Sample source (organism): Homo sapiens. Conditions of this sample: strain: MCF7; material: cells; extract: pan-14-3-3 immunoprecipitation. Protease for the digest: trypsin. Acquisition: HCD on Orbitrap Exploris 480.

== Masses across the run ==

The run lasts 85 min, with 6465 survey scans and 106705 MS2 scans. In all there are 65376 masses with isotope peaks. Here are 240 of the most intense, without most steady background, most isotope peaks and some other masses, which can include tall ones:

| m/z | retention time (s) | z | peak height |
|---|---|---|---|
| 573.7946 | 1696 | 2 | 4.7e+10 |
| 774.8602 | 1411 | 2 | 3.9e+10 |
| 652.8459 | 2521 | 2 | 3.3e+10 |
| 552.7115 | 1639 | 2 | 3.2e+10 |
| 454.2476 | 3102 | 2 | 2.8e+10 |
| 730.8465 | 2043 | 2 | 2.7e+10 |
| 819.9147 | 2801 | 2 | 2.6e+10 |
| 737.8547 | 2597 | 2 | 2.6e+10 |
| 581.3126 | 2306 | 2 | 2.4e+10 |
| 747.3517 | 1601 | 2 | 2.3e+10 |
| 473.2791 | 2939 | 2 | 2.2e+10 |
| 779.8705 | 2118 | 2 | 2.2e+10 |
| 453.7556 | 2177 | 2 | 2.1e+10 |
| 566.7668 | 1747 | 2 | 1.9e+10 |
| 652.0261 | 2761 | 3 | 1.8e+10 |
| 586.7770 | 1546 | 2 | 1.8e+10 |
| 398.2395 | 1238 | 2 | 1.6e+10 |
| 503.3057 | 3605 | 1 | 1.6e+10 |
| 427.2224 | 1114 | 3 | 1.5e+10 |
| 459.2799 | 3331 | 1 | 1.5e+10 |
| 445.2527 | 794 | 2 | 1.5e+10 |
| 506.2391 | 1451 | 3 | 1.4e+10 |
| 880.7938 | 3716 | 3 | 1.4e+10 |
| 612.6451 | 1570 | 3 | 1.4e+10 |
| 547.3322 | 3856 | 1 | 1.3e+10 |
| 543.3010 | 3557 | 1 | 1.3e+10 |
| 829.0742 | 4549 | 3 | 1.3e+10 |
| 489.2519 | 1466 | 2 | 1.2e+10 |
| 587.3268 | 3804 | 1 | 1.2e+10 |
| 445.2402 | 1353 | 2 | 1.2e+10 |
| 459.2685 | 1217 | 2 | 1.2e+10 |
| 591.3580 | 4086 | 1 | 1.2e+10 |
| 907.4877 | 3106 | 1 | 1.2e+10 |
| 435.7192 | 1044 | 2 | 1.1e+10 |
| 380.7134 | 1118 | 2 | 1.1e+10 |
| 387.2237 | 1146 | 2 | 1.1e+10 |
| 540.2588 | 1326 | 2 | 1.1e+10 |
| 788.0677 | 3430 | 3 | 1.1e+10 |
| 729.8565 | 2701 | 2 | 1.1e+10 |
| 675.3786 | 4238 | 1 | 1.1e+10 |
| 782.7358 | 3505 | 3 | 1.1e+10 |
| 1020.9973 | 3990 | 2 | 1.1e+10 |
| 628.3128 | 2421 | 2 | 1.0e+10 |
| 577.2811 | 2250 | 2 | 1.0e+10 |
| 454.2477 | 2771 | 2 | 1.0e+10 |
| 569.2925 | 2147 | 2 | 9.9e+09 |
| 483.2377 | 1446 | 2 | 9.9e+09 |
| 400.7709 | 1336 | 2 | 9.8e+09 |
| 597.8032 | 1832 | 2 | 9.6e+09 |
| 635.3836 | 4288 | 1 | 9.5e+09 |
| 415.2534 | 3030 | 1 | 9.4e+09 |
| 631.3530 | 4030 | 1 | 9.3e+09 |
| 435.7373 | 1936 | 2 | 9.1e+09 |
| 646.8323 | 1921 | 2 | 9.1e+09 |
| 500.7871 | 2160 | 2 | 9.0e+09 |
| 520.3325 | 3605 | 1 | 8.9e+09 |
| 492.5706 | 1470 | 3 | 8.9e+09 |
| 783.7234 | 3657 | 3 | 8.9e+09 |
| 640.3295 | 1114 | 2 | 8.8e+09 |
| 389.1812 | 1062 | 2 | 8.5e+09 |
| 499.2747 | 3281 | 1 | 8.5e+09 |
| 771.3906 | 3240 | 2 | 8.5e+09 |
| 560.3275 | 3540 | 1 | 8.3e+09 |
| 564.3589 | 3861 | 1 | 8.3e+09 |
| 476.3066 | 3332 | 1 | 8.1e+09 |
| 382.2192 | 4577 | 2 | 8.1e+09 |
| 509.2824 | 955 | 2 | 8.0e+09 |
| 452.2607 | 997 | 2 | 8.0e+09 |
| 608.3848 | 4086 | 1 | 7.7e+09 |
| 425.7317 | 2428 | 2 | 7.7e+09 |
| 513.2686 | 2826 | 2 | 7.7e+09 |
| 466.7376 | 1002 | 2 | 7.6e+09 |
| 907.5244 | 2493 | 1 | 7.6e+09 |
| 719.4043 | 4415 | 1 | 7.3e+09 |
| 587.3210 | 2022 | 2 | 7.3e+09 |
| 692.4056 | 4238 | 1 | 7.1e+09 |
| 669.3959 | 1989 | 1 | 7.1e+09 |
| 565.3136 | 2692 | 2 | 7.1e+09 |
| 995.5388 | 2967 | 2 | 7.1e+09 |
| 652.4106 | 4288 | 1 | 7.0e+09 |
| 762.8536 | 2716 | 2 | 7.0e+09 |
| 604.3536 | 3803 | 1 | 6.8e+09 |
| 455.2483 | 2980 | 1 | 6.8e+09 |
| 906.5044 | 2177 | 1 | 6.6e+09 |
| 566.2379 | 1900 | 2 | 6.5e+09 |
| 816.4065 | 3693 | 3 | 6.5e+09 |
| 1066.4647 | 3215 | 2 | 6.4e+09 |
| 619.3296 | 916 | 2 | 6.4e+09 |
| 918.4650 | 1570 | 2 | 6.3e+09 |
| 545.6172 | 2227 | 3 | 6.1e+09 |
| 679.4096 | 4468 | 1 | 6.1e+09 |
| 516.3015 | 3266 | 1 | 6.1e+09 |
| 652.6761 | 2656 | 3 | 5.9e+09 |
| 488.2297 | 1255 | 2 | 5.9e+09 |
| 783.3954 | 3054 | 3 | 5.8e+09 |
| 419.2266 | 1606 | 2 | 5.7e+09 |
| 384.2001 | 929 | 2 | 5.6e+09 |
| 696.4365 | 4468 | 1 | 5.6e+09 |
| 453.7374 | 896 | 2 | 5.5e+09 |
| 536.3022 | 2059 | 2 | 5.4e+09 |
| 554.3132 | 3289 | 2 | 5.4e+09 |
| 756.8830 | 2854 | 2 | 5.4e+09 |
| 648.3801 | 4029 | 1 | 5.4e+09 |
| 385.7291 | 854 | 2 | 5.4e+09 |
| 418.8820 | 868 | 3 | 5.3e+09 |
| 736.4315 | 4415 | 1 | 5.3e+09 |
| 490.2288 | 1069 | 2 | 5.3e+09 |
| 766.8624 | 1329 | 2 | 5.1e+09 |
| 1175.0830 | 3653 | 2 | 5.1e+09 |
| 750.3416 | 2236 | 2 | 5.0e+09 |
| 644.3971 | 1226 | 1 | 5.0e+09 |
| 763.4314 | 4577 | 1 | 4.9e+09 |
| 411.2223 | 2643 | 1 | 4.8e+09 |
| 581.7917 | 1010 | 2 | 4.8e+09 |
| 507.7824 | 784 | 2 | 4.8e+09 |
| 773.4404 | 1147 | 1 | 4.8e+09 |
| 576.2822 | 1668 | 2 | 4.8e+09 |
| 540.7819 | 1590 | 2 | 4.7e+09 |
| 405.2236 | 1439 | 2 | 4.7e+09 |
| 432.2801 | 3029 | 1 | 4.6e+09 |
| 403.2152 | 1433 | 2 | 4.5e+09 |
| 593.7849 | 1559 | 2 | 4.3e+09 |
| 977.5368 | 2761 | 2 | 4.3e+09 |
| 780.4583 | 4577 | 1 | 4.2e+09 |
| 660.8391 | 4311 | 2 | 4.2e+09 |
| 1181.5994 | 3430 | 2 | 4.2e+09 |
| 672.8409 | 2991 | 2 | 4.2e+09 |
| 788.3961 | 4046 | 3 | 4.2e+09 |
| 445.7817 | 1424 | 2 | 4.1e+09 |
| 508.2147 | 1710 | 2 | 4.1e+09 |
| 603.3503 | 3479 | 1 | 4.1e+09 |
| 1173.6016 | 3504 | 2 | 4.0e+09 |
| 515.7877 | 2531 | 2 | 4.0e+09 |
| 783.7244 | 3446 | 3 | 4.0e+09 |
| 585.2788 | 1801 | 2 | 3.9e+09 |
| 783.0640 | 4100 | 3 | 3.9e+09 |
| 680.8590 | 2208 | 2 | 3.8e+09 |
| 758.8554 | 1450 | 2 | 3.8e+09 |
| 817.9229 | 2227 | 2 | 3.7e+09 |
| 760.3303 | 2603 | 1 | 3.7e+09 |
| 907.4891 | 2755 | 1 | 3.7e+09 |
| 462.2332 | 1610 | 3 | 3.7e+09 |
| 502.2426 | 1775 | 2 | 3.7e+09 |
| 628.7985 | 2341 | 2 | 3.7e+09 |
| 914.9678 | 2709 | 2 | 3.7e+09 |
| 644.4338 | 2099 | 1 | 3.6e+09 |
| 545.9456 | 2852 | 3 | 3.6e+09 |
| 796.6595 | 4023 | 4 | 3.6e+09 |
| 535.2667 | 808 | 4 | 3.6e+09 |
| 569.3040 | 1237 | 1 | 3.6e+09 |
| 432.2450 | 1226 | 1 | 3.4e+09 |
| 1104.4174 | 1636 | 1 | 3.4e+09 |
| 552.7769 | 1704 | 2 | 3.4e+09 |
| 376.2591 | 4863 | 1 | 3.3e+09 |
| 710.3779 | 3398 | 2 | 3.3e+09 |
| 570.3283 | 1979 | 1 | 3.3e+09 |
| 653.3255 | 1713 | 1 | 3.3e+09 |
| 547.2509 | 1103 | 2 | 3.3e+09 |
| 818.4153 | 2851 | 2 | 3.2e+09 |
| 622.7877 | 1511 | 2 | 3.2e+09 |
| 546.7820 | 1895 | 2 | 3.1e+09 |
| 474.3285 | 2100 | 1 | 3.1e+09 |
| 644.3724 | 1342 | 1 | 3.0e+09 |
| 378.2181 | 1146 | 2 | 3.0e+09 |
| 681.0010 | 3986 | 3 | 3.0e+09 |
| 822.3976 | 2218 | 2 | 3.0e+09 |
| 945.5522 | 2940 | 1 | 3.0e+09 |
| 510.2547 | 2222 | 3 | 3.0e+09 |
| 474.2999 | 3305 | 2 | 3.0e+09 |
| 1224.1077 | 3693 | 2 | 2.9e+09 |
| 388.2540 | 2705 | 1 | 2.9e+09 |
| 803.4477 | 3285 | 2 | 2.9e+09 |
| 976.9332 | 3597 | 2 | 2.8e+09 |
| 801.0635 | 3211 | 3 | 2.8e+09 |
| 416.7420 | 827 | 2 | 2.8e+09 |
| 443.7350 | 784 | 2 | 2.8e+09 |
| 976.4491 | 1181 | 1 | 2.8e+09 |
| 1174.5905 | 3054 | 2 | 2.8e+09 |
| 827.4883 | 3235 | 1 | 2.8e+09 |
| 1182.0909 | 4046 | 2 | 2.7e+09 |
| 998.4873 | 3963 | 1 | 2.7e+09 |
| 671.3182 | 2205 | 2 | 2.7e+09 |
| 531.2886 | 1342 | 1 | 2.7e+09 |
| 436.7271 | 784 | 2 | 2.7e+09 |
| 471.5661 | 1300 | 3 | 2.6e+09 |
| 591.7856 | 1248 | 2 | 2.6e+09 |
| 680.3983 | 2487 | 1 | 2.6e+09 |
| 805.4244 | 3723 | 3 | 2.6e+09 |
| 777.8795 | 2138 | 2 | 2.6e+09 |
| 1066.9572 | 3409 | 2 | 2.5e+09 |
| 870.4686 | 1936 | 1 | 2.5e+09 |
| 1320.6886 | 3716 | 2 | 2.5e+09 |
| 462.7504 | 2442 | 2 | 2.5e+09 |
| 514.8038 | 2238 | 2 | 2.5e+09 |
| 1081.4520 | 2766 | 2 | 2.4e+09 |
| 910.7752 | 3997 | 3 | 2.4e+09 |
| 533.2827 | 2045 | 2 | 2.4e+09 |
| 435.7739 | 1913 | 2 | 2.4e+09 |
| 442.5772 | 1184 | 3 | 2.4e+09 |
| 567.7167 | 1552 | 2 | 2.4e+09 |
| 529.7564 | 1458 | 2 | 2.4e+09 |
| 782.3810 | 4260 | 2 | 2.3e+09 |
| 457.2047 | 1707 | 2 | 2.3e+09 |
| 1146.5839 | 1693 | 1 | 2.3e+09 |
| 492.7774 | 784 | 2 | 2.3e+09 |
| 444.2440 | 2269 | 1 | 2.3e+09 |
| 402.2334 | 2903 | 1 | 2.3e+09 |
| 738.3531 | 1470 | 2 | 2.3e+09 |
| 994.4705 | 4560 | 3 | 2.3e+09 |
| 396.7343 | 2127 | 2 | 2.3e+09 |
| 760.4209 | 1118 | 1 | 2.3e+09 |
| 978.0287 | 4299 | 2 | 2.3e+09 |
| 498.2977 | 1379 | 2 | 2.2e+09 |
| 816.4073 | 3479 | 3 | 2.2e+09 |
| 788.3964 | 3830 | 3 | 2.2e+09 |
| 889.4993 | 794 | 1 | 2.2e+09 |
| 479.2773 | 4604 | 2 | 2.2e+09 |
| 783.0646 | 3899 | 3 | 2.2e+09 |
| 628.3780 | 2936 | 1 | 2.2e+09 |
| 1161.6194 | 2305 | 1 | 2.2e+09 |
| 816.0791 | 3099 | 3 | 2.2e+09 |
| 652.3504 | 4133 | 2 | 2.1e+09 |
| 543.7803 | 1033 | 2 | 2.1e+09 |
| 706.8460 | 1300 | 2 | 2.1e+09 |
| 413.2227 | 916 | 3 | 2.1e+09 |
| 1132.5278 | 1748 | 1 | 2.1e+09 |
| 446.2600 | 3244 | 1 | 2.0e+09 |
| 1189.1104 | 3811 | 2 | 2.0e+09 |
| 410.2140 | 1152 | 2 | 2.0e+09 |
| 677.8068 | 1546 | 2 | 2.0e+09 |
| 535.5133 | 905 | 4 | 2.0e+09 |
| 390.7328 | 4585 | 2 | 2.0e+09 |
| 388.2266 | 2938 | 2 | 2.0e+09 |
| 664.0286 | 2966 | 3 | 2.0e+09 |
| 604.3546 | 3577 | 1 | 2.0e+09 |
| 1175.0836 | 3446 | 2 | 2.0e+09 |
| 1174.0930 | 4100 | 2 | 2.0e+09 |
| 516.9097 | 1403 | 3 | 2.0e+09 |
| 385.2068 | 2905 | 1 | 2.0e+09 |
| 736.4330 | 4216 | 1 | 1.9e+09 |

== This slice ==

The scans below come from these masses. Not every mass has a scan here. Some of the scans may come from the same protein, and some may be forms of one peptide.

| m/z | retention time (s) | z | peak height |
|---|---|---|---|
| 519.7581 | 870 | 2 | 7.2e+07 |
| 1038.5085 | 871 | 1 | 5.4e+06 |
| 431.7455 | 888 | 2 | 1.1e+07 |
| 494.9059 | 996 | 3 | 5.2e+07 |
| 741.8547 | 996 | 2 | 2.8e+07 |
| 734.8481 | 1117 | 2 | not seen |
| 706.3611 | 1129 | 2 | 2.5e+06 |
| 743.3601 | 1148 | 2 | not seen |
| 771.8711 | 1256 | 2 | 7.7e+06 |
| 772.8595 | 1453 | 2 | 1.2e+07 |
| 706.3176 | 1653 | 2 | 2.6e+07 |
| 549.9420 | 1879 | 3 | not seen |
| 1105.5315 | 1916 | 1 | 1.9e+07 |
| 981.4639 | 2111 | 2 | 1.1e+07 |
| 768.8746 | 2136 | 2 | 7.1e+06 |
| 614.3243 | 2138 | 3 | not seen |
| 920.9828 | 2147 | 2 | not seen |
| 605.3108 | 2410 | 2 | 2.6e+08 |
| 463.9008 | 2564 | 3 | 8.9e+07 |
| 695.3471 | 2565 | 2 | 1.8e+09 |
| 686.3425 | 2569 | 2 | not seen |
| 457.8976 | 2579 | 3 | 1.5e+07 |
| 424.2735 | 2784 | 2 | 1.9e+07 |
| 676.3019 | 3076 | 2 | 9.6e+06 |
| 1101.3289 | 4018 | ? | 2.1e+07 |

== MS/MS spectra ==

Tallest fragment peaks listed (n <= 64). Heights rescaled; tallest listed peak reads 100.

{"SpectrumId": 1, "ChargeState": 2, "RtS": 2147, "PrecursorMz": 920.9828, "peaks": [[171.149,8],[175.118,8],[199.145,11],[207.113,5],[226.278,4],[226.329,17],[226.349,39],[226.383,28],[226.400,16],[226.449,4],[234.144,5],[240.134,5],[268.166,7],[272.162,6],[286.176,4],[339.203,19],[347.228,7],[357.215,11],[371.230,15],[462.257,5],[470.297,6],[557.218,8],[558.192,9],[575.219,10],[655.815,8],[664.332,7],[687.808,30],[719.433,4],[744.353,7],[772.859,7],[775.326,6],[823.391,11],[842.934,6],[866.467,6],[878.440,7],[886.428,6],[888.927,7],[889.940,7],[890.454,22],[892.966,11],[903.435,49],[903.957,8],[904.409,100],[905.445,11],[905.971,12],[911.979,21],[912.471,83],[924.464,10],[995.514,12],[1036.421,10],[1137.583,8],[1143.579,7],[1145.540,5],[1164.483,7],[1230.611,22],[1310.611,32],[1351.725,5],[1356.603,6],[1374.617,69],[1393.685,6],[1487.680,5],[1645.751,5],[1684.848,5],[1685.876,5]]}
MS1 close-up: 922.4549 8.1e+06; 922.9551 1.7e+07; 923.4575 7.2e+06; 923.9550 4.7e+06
Hits:
1) FGPGVAFR(me)APSIHGGSGGR (very low)
Source protein: Keratin, type I cytoskeletal 19 (KRT19, P08727) (or a close relative), if the peptide is right
Annotated peaks: 175.118 y1, 911.979 prec-H2O²⁺, 912.471 prec-NH3²⁺, 924.464 y10, 995.514 y11, 1351.725 b13

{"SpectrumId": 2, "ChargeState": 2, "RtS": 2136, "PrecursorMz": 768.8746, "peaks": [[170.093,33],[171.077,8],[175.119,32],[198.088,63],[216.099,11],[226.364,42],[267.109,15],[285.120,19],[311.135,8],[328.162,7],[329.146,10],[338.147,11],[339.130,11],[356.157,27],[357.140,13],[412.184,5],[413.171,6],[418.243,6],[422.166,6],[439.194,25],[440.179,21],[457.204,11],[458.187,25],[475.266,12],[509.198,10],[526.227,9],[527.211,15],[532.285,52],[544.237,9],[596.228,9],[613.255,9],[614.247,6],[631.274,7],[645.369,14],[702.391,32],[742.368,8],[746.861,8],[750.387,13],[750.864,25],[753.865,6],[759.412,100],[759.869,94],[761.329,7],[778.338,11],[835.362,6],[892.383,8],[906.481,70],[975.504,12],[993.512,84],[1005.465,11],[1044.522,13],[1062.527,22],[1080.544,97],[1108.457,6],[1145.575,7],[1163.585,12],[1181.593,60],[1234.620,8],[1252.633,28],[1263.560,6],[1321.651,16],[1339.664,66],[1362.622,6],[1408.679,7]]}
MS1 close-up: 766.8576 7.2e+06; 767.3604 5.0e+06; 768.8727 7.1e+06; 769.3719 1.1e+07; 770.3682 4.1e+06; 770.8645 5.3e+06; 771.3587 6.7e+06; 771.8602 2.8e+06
Hits:
1) QSS(-h2o)ATSSFGGLGGGSVR (medium)
2) QS(-h2o)SATSSFGGLGGGSVR (very low)
The fragments leave the site open.
Source protein: Keratin, type I cytoskeletal 19 (KRT19, P08727) (or a close relative)
Annotated peaks (best match): 175.119 y1, 198.088 b2-H2O, 216.099 b2, 267.109 b3-H2O, 285.120 b3, 328.162 a4, 329.146 SS(-h2o)AT internal, 338.147 b4-H2O, 339.130 b4-NH3, 356.157 b4, 418.243 y4, 439.194 b5-H2O, 440.179 b5-NH3, 457.204 b5, 475.266 y5, 526.227 b6-H2O, 527.211 b6-NH3, 532.285 y6, 544.237 b6, 613.255 b7-H2O, 614.247 b7-NH3, 631.274 b7, 645.369 y7, 702.391 y8, 759.412 y9, 759.869 prec-H2O²⁺, 778.338 b8, 835.362 b9, 892.383 b10, 906.481 y10, 975.504 y11-H2O, 993.512 y11, 1005.465 b11, 1062.527 y12-H2O, 1080.544 y12, 1163.585 y13-H2O, 1181.593 y13, 1234.620 y14-H2O, 1252.633 y14, 1263.560 b15, 1321.651 y15, 1362.622 b16, 1408.679 y16

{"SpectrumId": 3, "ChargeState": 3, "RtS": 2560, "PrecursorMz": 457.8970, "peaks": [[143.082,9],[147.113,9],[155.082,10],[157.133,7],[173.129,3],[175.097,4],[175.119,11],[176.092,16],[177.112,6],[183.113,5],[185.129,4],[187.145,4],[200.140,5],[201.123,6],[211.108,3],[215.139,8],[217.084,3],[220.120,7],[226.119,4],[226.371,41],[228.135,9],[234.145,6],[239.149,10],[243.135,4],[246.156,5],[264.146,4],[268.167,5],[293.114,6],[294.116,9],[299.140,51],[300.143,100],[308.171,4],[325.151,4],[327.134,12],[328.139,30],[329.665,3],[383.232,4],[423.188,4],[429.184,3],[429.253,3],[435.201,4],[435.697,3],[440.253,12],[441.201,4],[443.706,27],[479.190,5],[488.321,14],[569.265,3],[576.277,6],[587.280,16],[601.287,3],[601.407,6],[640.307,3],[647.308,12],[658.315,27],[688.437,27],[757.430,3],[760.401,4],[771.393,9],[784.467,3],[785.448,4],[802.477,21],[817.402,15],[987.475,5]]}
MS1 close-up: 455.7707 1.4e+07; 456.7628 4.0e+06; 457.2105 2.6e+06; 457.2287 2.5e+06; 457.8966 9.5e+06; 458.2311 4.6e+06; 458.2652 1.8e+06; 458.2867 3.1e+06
Hits:
1) AALEDTLAET(-h2o)EAR (very low)
2) AALEDTLAETE(-h2o)AR (very low)
3) AALEDTLAE(-h2o)TEAR (very low)
The fragments leave the site open.
Source protein: Keratin, type I cytoskeletal 19 (KRT19, P08727) (or a close relative), if the peptide is right
Annotated peaks (best match): 143.082 b2, 175.119 y1, 246.156 y2, 329.665 y6²⁺, 569.265 y5-H2O, 587.280 y5, 601.287 b6, 640.307 y6-H2O, 658.315 y6, 771.393 y7, 987.475 y9

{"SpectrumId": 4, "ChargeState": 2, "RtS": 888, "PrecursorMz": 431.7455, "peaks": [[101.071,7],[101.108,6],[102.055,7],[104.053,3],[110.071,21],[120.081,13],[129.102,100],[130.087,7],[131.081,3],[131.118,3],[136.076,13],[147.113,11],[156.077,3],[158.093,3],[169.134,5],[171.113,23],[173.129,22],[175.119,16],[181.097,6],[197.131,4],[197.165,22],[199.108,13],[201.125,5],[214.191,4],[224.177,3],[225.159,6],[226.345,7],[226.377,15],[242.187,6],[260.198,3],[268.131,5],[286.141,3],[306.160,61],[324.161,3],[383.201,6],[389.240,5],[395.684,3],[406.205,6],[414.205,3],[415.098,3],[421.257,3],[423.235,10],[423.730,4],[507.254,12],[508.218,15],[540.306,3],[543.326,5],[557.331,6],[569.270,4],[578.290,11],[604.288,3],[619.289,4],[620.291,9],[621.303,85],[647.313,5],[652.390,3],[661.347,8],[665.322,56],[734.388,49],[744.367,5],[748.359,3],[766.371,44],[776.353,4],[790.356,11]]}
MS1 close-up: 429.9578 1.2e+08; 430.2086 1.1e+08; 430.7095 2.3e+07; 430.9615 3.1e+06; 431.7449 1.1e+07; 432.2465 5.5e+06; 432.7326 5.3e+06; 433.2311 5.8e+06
Hits:
1) KILSDMR (high)
Source protein: Keratin, type I cytoskeletal 19 (KRT19, P08727) (or a close relative)
Annotated peaks: 101.108 a1, 104.053 imm M, 158.093 y1-NH3, 175.119 y1, 214.191 a2, 224.177 b2-H2O, 225.159 b2-NH3, 242.187 b2, 306.160 y2, 423.235 prec-NH3²⁺, 508.218 y4, 540.306 b5-NH3, 557.331 b5, 621.303 y5, 734.388 y6

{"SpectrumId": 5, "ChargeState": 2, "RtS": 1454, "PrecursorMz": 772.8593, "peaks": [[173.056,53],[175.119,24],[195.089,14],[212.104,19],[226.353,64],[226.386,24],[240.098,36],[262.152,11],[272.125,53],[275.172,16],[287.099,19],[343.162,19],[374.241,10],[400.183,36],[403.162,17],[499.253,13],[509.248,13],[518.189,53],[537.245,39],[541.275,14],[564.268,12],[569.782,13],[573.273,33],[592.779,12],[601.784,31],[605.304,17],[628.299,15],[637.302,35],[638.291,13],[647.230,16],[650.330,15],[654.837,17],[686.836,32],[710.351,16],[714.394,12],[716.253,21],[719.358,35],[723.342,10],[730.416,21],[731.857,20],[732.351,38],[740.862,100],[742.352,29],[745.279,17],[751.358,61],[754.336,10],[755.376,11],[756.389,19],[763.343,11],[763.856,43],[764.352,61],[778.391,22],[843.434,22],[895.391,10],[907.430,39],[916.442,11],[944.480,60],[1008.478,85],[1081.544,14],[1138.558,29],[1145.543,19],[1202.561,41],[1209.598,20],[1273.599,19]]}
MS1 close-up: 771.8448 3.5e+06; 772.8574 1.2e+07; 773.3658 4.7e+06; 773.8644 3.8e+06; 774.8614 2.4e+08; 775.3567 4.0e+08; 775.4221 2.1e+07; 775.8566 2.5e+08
Hits:
1) (carb)-EVAGHTEQLQM(ox)SR (fairly high)
Source protein: Keratin, type I cytoskeletal 19 (KRT19, P08727) (or a close relative)
Annotated peaks: 173.056 b1, 175.119 y1, 195.089 GH internal, 262.152 y2, 272.125 b2, 343.162 b3, 400.183 b4, 499.253 EQLQ internal, 509.248 a5, 537.245 b5, 541.275 y9-CH4SO²⁺, 564.268 y9-H2O²⁺, 569.782 y10-CH4SO²⁺, 573.273 y9²⁺, 592.779 y10-H2O²⁺, 601.784 y10²⁺, 605.304 y11-CH4SO²⁺, 628.299 y11-H2O²⁺, 637.302 y11²⁺, 638.291 b6, 650.330 y5, 654.837 y12-CH4SO²⁺, 686.836 y12²⁺, 714.394 y6-CH4SO, 740.862 prec-CH4SO²⁺, 763.856 prec-H2O²⁺, 764.352 prec-NH3²⁺, 778.391 y6, 843.434 y7-CH4SO, 895.391 b8, 907.430 y7, 944.480 y8-CH4SO, 1008.478 b9, 1081.544 y9-CH4SO, 1138.558 y10-CH4SO, 1145.543 y9, 1202.561 y10, 1209.598 y11-CH4SO, 1273.599 y11

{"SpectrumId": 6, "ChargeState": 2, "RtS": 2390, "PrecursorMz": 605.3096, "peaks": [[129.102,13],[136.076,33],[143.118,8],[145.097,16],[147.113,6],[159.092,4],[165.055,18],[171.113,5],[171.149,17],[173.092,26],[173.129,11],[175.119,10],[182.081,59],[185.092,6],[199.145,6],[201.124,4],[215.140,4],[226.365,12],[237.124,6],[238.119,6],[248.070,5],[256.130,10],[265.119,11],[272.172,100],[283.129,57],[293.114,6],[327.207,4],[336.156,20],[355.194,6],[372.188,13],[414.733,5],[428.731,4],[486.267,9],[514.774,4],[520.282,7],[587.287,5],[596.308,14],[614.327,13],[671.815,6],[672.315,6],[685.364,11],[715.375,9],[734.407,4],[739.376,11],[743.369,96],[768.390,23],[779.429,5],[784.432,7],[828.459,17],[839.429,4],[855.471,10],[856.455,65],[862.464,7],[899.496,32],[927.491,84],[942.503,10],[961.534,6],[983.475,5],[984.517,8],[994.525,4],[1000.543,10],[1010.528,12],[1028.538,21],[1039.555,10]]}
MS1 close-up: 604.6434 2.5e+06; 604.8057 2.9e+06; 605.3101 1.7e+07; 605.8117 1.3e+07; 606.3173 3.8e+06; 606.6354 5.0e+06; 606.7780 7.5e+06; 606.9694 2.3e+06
Hits:
1) SRLEQEIATY (high)
Source protein: Keratin, type I cytoskeletal 19 (KRT19, P08727) (or a close relative)
Annotated peaks: 136.076 imm Y, 145.097 AT-CO internal, 173.092 AT internal, 182.081 y1, 265.119 y2-H2O, 283.129 y2, 336.156 y3-H2O, 372.188 b6²⁺, 428.731 b7²⁺, 486.267 b4, 514.774 b9²⁺, 596.308 prec-H2O²⁺, 614.327 b5, 715.375 a6, 743.369 b6, 828.459 a7, 839.429 b7-NH3, 856.455 b7, 899.496 a8, 927.491 b8, 1000.543 a9, 1010.528 b9-H2O, 1028.538 b9

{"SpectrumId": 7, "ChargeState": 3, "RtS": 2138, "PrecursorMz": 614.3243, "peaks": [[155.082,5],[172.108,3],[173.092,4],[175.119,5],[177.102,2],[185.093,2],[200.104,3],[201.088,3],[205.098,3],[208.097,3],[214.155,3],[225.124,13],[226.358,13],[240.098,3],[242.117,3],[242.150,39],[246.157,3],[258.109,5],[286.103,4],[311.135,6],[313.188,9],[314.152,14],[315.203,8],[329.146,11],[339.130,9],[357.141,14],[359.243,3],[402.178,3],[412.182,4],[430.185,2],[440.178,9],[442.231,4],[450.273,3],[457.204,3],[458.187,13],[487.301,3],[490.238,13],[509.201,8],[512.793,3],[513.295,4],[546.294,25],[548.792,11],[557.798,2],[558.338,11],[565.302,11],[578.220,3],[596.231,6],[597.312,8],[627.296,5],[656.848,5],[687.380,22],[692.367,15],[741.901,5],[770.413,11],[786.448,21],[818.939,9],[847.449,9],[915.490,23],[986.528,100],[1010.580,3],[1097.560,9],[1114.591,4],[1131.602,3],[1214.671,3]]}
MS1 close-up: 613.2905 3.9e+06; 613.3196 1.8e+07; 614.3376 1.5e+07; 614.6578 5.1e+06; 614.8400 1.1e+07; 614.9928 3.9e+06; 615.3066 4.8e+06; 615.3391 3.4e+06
Hits:
1) FGPGVAFR(me)APSIHGGSGGR (medium)
Source protein: Keratin, type I cytoskeletal 19 (KRT19, P08727) (or a close relative), if the peptide is right
Annotated peaks: 175.119 y1, 177.102 a2, 205.098 b2, 314.152 y7²⁺, 490.238 y6, 546.294 y17³⁺, 565.302 y18³⁺, 627.296 y7, 656.848 y13²⁺, 692.367 y14²⁺, 741.901 y15²⁺, 770.413 y16²⁺, 818.939 y17²⁺, 847.449 y18²⁺, 1214.671 b12

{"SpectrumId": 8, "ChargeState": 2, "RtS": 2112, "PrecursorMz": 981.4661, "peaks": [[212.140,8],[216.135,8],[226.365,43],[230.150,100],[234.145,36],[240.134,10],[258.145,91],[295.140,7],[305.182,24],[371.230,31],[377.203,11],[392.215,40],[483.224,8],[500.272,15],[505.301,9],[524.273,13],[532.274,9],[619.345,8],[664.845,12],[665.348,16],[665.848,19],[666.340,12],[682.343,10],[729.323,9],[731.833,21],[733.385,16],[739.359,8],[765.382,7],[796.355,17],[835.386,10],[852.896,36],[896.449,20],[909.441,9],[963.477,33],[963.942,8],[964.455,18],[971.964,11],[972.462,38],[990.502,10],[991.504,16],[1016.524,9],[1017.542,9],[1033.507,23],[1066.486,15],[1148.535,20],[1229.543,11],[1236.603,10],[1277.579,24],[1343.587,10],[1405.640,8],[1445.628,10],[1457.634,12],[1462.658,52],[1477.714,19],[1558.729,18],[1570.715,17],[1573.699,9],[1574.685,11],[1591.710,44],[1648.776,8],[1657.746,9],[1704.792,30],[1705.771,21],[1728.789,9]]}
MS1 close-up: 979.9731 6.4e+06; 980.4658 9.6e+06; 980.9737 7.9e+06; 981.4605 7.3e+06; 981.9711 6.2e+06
Hits:
1) (cam)-SLLEGQEDHYNNLSASK (medium)
Source protein: Keratin, type I cytoskeletal 19 (KRT19, P08727) (or a close relative), if the peptide is right
Annotated peaks: 216.135 y2-H2O, 230.150 a2, 234.145 y2, 240.134 b2-H2O, 258.145 b2, 305.182 y3, 371.230 b3, 392.215 y4, 500.272 b4, 505.301 y5, 619.345 y6, 729.323 b12²⁺, 731.833 y13²⁺, 733.385 y7, 796.355 y14²⁺, 852.896 y15²⁺, 896.449 y8, 909.441 y16²⁺, 972.462 prec-H2O²⁺, 1033.507 y9, 1066.486 b9, 1148.535 y10, 1229.543 b10, 1277.579 y11, 1343.587 b11, 1405.640 y12, 1445.628 y13-NH3, 1457.634 b12, 1462.658 y13, 1570.715 b13, 1573.699 y14-H2O, 1574.685 y14-NH3, 1591.710 y14, 1657.746 b14, 1704.792 y15, 1728.789 b15

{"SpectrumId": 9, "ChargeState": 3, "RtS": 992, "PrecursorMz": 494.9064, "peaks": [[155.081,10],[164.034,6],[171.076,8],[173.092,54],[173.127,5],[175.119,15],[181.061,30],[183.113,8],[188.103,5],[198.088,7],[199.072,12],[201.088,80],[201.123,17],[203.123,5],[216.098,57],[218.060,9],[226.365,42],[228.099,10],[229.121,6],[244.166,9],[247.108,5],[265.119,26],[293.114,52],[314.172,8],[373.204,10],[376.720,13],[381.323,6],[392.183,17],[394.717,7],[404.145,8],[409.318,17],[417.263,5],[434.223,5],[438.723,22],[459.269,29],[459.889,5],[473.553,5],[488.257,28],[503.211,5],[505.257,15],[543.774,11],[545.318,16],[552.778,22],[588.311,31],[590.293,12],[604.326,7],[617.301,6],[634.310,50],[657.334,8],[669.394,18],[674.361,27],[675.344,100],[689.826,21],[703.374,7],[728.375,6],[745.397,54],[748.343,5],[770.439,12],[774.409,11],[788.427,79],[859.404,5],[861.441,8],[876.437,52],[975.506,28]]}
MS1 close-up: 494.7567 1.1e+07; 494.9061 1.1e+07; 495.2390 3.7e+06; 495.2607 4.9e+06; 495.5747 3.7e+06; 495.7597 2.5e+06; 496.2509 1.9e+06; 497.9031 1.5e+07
Hits:
1) SQYEVMAEQNRK (high)
Source protein: Keratin, type I cytoskeletal 19 (KRT19, P08727) (or a close relative)
Annotated peaks: 188.103 a2, 198.088 b2-H2O, 199.072 b2-NH3, 216.098 b2, 373.204 y6²⁺, 392.183 YEV internal, 438.723 y7²⁺, 488.257 y8²⁺, 543.774 y9-H2O²⁺, 545.318 y4, 552.778 y9²⁺, 634.310 y10²⁺, 657.334 y5-NH3, 674.361 y5, 689.826 y11-NH3²⁺, 728.375 y6-NH3, 745.397 y6, 859.404 y7-NH3, 876.437 y7, 975.506 y8
Another precursor seems to contribute: AELSEGQVR [z=2] - 175.119 y1, 201.088 b2, 314.172 b3, 459.269 y4, 588.311 y5, 675.344 y6, 788.427 y7

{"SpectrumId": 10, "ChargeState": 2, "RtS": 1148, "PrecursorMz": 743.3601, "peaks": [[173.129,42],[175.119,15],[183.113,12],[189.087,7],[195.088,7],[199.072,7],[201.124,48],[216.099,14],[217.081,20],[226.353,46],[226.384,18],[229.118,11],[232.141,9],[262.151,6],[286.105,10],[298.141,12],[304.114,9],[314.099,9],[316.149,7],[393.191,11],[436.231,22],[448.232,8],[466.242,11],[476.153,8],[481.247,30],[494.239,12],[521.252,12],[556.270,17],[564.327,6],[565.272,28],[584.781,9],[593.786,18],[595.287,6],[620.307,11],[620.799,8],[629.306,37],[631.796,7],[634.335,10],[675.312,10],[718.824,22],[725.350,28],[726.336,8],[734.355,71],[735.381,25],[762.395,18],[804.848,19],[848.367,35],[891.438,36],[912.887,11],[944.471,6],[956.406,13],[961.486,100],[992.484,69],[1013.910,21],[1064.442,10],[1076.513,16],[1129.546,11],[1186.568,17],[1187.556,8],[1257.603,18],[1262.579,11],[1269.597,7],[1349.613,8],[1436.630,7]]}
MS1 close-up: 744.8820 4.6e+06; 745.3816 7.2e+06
Hits:
1) EVAGHTEQLQMSR (high)
Source protein: Keratin, type I cytoskeletal 19 (KRT19, P08727) (or a close relative)
Annotated peaks: 175.119 y1, 195.088 GH internal, 201.124 a2, 229.118 b2, 262.151 y2, 393.191 y3, 466.242 a5, 494.239 b5, 521.252 y4, 556.270 y9-H2O²⁺, 565.272 y9²⁺, 584.781 y10-H2O²⁺, 593.786 y10²⁺, 595.287 b6, 629.306 y11²⁺, 634.335 y5, 734.355 prec-H2O²⁺, 762.395 y6, 891.438 y7, 992.484 y8, 1129.546 y9, 1186.568 y10, 1257.603 y11
Another precursor seems to contribute: VTDSESGDSSGEDPEGNKGFGR [z=3] - 232.141 y2, 316.149 b3, 436.231 y4, 564.327 y5, 961.486 y9, 1076.513 y10, 1262.579 y12, 1349.613 y13

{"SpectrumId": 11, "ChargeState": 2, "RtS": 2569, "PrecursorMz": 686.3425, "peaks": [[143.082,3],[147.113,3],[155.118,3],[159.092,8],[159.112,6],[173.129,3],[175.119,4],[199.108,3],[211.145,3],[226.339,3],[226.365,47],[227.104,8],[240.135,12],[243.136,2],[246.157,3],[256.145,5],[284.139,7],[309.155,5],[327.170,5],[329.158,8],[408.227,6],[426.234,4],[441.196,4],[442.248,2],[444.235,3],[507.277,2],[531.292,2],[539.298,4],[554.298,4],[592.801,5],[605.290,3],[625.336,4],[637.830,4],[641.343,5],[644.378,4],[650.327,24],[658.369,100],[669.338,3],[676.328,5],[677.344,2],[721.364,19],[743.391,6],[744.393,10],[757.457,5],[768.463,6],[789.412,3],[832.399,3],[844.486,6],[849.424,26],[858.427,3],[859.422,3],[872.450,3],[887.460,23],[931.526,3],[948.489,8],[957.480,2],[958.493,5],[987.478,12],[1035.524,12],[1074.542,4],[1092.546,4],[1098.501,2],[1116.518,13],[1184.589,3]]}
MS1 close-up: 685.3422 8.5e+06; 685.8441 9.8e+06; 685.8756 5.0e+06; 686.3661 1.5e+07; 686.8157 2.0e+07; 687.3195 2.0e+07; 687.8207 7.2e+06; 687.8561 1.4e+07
Hits:
1) AALEDT(-h2o)LAETEAR (very low)
2) AALED(-h2o)TLAETEAR (very low)
The fragments leave the site open.
Source protein: Keratin, type I cytoskeletal 19 (KRT19, P08727) (or a close relative), if the peptide is right
Annotated peaks (best match): 143.082 b2, 175.119 y1, 246.157 y2, 605.290 y5, 676.328 y6, 677.344 prec-H2O²⁺, 789.412 y7, 872.450 y8, 987.478 y9, 1098.501 y10-H2O, 1116.518 y10

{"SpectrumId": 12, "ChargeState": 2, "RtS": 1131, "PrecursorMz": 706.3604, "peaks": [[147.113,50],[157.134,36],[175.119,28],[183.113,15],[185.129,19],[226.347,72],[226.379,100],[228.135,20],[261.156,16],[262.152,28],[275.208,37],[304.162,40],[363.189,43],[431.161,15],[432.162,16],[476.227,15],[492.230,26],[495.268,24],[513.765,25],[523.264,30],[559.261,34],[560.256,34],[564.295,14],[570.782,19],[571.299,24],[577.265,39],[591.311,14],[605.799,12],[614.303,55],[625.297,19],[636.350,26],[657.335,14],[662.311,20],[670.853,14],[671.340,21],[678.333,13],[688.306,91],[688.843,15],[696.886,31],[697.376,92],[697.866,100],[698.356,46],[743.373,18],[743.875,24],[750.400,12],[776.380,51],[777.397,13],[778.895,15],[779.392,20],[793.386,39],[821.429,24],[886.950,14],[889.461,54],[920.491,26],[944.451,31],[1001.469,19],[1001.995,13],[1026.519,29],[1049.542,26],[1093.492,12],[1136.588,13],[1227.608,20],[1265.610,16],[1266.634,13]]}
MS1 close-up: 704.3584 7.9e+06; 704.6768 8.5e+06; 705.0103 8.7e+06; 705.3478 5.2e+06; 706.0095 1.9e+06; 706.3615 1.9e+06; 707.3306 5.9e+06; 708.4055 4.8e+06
Hits:
1) ALSNHLNAVESEK (high)
Source protein: Kinesin light chain 1 (KLC1, Q07866)
Annotated peaks: 147.113 y1, 157.134 a2, 185.129 b2, 363.189 y3, 492.230 y4, 495.268 a5, 513.765 y9²⁺, 523.264 b5, 570.782 y10²⁺, 605.799 y11-NH3²⁺, 614.303 y11²⁺, 636.350 b6, 670.853 y12²⁺, 750.400 b7, 776.380 y7, 821.429 b8, 889.461 y8, 920.491 b9, 1026.519 y9, 1049.542 b10, 1136.588 b11, 1227.608 y11, 1265.610 b12

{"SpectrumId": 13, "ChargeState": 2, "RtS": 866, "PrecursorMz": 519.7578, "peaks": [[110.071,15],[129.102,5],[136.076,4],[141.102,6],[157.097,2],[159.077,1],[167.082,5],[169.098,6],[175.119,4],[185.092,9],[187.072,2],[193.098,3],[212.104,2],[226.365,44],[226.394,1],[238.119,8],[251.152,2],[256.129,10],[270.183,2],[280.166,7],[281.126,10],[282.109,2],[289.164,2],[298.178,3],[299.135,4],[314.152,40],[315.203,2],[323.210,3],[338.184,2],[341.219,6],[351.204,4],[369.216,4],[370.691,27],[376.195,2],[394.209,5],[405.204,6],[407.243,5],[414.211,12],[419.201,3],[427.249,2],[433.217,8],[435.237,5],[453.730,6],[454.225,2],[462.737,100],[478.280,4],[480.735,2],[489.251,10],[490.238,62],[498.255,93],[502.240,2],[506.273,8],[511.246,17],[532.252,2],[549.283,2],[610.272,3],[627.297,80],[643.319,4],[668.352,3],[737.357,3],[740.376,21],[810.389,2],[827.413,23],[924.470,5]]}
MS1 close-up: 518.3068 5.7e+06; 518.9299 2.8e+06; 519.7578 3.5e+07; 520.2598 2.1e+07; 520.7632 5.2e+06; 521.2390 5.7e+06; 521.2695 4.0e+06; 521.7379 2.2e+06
Hits:
1) (carb)-APSIHGGSGGR (fairly high)
Source protein: Keratin, type I cytoskeletal 19 (KRT19, P08727) (or a close relative)
Annotated peaks: 110.071 imm H, 157.097 PS-CO internal, 167.082 PS-H2O internal, 175.119 y1, 185.092 PS internal, 212.104 b2, 251.152 IH internal, 280.166 PSI-H2O internal, 281.126 b3-H2O, 289.164 y3, 298.178 PSI internal, 299.135 b3, 314.152 y7²⁺, 338.184 SIH internal, 370.691 y8²⁺, 376.195 y4, 394.209 b4-H2O, 405.204 y9-H2O²⁺, 414.211 y9²⁺, 433.217 y5, 435.237 PSIH internal, 453.730 y10-H2O²⁺, 454.225 y10-NH3²⁺, 462.737 y10²⁺, 490.238 y6, 511.246 prec-NH3²⁺, 549.283 b5, 610.272 y7-NH3, 627.297 y7, 740.376 y8, 810.389 y9-NH3, 827.413 y9, 924.470 y10

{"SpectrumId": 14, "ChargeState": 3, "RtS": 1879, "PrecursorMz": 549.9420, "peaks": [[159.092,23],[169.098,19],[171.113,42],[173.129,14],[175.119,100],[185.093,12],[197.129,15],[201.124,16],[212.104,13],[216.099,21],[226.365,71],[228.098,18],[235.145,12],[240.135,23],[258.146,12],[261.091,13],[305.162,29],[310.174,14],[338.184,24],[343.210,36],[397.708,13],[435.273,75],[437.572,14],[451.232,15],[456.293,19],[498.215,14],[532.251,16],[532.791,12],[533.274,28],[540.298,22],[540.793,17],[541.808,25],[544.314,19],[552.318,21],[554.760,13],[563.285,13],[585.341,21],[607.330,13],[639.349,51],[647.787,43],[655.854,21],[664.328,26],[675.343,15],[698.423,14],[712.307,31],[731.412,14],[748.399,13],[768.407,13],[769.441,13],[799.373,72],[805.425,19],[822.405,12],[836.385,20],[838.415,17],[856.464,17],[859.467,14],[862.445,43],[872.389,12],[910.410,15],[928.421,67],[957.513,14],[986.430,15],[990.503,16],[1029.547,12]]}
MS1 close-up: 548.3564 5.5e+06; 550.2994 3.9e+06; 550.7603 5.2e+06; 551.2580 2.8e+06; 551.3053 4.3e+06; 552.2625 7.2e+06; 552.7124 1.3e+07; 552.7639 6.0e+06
Hits:
1) SSAAAAAQQGGYEIPAR (high)
Source protein: Kinesin light chain 1 (KLC1, Q07866)
Annotated peaks: 175.119 y1, 228.098 b3-H2O, 343.210 y3, 456.293 y4, 585.341 y5, 748.399 y6, 805.425 y7, 862.445 y8, 990.503 y9

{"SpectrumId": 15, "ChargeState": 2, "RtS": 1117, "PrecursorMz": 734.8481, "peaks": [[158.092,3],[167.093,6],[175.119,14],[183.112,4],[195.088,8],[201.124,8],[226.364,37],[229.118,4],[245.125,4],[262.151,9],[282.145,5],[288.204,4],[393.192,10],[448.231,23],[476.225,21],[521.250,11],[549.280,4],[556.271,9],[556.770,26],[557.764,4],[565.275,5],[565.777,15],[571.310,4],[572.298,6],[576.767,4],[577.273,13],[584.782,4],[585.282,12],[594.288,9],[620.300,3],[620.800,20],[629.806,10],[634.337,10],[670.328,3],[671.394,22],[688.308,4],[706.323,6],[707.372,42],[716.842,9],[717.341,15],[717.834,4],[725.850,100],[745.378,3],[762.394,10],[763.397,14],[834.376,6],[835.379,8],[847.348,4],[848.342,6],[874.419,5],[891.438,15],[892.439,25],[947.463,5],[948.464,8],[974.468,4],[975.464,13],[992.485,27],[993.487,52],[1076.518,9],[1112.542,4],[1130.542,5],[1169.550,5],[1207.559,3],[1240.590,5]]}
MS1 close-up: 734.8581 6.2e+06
Hits: unidentified

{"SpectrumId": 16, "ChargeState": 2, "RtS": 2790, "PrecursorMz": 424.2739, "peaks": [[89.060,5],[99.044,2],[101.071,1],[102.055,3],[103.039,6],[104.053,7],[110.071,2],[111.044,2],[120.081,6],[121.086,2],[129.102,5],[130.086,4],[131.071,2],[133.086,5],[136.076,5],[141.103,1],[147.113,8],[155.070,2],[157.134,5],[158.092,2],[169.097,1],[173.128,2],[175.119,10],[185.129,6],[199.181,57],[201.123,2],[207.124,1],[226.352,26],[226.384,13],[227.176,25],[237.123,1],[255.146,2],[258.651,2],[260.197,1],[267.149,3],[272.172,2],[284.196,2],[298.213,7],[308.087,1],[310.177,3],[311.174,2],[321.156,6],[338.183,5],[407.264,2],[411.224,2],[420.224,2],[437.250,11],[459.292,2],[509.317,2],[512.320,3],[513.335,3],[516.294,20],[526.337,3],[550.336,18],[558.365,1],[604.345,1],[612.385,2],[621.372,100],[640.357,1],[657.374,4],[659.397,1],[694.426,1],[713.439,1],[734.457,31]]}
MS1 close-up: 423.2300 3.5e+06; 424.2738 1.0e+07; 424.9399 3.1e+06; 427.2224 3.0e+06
Hits:
1) ILALVYR (high)
Source protein: Kinesin light chain 1 (KLC1, Q07866) (or a close relative)
Annotated peaks: 136.076 imm Y, 157.134 LA-CO internal, 158.092 y1-NH3, 175.119 y1, 185.129 LA internal, 199.181 a2, 227.176 b2, 284.196 ALV internal, 298.213 b3, 321.156 y2-NH3, 338.183 y2, 420.224 y3-NH3, 437.250 y3, 550.336 y4, 604.345 y5-NH3, 621.372 y5, 734.457 y6

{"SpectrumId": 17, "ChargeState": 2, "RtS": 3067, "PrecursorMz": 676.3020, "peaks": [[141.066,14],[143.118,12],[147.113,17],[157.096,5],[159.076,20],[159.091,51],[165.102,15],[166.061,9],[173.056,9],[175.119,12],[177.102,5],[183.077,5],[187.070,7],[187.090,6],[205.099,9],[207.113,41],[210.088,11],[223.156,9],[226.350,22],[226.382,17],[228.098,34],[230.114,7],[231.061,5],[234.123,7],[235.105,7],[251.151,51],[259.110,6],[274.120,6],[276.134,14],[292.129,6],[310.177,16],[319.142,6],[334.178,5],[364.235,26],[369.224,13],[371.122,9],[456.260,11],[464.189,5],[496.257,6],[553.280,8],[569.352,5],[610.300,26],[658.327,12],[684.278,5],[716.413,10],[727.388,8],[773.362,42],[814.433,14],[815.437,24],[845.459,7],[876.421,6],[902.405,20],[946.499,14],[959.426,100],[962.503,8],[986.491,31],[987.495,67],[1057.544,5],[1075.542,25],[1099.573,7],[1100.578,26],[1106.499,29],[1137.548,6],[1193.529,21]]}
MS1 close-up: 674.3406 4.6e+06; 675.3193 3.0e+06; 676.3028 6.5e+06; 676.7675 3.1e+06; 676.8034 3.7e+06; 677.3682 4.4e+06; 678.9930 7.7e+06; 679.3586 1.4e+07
Hits:
1) GTSFGEYGGWYK (high)
Source protein: Kinesin light chain 1 (KLC1, Q07866)
Annotated peaks: 141.066 b2-H2O, 147.113 y1, 159.076 b2, 159.091 imm W, 228.098 b3-H2O, 274.120 SFG-H2O internal, 292.129 SFG internal, 310.177 y2, 496.257 y3, 553.280 y4, 610.300 y5, 773.362 y6, 902.405 y7, 959.426 y8, 1106.499 y9, 1193.529 y10

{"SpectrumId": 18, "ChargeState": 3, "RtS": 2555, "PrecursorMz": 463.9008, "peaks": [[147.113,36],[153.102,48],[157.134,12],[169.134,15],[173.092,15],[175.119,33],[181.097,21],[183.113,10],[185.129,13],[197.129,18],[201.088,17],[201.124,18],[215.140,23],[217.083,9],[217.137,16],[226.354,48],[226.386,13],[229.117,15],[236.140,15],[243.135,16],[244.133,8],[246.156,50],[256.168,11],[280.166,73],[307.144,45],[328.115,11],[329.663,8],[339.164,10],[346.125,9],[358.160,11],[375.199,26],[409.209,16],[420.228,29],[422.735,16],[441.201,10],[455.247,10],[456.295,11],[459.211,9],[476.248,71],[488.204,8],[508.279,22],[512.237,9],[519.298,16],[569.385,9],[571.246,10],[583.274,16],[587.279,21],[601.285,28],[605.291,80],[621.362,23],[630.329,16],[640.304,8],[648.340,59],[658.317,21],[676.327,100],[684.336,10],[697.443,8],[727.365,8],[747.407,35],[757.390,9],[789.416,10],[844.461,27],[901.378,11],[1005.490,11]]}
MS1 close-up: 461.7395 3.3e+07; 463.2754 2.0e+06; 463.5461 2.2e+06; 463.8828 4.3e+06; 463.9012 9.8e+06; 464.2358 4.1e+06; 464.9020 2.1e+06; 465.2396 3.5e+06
Hits:
1) AALEDTLAETEAR (high)
Source protein: Keratin, type I cytoskeletal 19 (KRT19, P08727) (or a close relative)
Annotated peaks: 175.119 y1, 246.156 y2, 256.168 b3, 328.115 EDT-H2O internal, 329.663 y6-H2O²⁺, 346.125 EDT internal, 358.160 LED internal, 375.199 y3, 459.211 LEDT internal, 476.248 y4, 583.274 b6-H2O, 587.279 y5-H2O, 601.285 b6, 605.291 y5, 658.317 y6-H2O, 676.327 y6, 789.416 y7, 1005.490 y9

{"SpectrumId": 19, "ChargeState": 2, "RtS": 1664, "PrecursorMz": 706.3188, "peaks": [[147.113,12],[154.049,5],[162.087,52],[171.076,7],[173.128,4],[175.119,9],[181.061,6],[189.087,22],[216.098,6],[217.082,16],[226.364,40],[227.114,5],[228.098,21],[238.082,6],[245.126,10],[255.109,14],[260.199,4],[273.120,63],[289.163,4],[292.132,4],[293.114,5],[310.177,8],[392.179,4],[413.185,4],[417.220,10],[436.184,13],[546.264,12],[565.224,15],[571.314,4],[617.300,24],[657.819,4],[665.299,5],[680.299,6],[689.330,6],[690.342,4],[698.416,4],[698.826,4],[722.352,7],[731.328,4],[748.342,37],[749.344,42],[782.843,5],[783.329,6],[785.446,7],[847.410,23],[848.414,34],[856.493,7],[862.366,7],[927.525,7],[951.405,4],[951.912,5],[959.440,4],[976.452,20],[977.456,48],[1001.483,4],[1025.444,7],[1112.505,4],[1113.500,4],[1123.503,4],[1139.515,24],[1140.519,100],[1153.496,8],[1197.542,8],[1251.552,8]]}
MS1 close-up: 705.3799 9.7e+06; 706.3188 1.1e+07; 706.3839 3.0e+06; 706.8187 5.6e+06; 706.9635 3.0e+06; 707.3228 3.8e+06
Hits:
1) (cam)-SQYEVMAEQNR (medium)
Source protein: Keratin, type I cytoskeletal 19 (KRT19, P08727) (or a close relative), if the peptide is right
Annotated peaks: 175.119 y1, 245.126 a2, 255.109 b2-H2O, 273.120 b2, 289.163 y2, 392.179 YEV internal, 417.220 y3, 436.184 b3, 546.264 y4, 565.224 b4, 617.300 y5, 748.342 y6, 847.410 y7, 976.452 y8, 1139.515 y9

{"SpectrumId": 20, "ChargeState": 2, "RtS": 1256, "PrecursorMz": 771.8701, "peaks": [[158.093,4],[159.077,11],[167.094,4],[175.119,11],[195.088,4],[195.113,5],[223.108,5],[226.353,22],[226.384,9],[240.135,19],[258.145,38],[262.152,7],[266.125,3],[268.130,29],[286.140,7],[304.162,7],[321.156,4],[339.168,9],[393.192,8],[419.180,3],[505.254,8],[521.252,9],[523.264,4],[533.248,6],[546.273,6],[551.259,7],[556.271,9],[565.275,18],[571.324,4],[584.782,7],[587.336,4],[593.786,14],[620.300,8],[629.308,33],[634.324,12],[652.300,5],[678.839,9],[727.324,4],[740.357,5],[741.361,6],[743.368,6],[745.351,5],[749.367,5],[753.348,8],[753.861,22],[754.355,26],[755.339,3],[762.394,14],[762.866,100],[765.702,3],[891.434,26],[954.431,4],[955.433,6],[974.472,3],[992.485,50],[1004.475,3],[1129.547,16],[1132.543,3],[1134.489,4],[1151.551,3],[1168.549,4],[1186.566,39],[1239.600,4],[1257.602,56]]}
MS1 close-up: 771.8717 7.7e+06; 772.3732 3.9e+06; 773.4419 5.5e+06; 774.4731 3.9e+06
Relative to scan 10, this peptide measures about 57.02 Da heavier. The peaks in common include scan 10's y7, y8, y9, y9²⁺, y10, y10²⁺, y11 and y11²⁺. Moved by the same mass: that scan's b2 to 286.140, b5 to 551.259, b6 to 652.300.
Hits:
1) E(cam)VAGHTEQLQMSR (low)
2) (cam)-EVAGHTEQLQMSR (very low)
The fragments leave the site open.
Source protein: Keratin, type I cytoskeletal 19 (KRT19, P08727) (or a close relative)
Annotated peaks (best match): 158.093 y1-NH3, 159.077 a1, 167.094 GH-CO internal, 175.119 y1, 195.088 GH internal, 258.145 a2, 262.152 y2, 266.125 AGH internal, 268.130 b2-H2O, 286.140 b2, 339.168 b3-H2O, 393.192 y3, 521.252 y4, 523.264 a5, 533.248 b5-H2O, 551.259 b5, 556.271 y9-H2O²⁺, 565.275 y9²⁺, 584.782 y10-H2O²⁺, 593.786 y10²⁺, 620.300 y11-H2O²⁺, 629.308 y11²⁺, 652.300 b6, 678.839 y12²⁺, 762.394 y6, 762.866 prec-H2O²⁺, 891.434 y7, 974.472 y8-H2O, 992.485 y8, 1004.475 b9-H2O, 1129.547 y9, 1132.543 b10-H2O, 1168.549 y10-H2O, 1186.566 y10, 1239.600 y11-H2O, 1257.602 y11

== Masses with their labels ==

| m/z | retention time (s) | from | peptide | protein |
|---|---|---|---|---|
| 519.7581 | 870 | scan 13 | (carb)-APSIHGGSGGR | KRT19 (or a close relative) |
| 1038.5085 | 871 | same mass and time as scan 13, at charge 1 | (carb)-APSIHGGSGGR | KRT19 (or a close relative) |
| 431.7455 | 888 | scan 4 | KILSDMR | KRT19 (or a close relative) |
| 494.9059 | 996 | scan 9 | SQYEVMAEQNRK | KRT19 (or a close relative) |
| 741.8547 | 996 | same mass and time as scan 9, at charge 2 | SQYEVMAEQNRK | KRT19 (or a close relative) |
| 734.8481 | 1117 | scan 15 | unlabelled | - |
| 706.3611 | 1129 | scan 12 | ALSNHLNAVESEK | KLC1 |
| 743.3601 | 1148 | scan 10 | EVAGHTEQLQMSR | KRT19 (or a close relative) |
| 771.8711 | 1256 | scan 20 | E(cam)VAGHTEQLQMSR (site uncertain) | KRT19 (or a close relative) |
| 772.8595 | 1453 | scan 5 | (carb)-EVAGHTEQLQM(ox)SR | KRT19 (or a close relative) |
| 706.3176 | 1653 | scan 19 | (cam)-SQYEVMAEQNR (uncertain) | KRT19 (or a close relative), if the peptide is right |
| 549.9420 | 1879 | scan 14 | SSAAAAAQQGGYEIPAR | KLC1 |
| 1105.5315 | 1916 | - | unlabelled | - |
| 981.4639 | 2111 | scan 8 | (cam)-SLLEGQEDHYNNLSASK (uncertain) | KRT19 (or a close relative), if the peptide is right |
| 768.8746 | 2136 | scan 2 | QSS(-h2o)ATSSFGGLGGGSVR (site uncertain) | KRT19 (or a close relative) |
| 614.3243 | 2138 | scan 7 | FGPGVAFR(me)APSIHGGSGGR (uncertain) | KRT19 (or a close relative), if the peptide is right |
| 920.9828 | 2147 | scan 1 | FGPGVAFR(me)APSIHGGSGGR (only a guess) | KRT19 (or a close relative), if the peptide is right |
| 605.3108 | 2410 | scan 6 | SRLEQEIATY | KRT19 (or a close relative) |
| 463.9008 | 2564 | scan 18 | AALEDTLAETEAR | KRT19 (or a close relative) |
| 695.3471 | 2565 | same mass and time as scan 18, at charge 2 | AALEDTLAETEAR | KRT19 (or a close relative) |
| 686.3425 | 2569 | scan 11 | AALEDT(-h2o)LAETEAR (only a guess) | KRT19 (or a close relative), if the peptide is right |
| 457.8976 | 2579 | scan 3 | AALEDTLAET(-h2o)EAR (only a guess) | KRT19 (or a close relative), if the peptide is right |
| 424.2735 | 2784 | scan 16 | ILALVYR | KLC1 (or a close relative) |
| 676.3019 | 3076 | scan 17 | GTSFGEYGGWYK | KLC1 |
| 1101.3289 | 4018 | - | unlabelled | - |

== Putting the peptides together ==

- Scans 2, 4, 5, 6, 9, 10, 13, 18 and 20: 7 peptides of Keratin, type I cytoskeletal 19 (KRT19, P08727). These scans cover residues 8-24, 33-43, 247-265, 281-293, 318-330 and 371-380 of its 400 residues. Scans 1, 3, 7, 8, 11 and 19 may belong here too.
- Scans 12, 14, 16 and 17: 4 peptides of Kinesin light chain 1 (KLC1, Q07866). These scans cover residues 91-103, 196-212, 260-266 and 443-454 of its 573 residues. 1 of the peptides could also come from a close relative.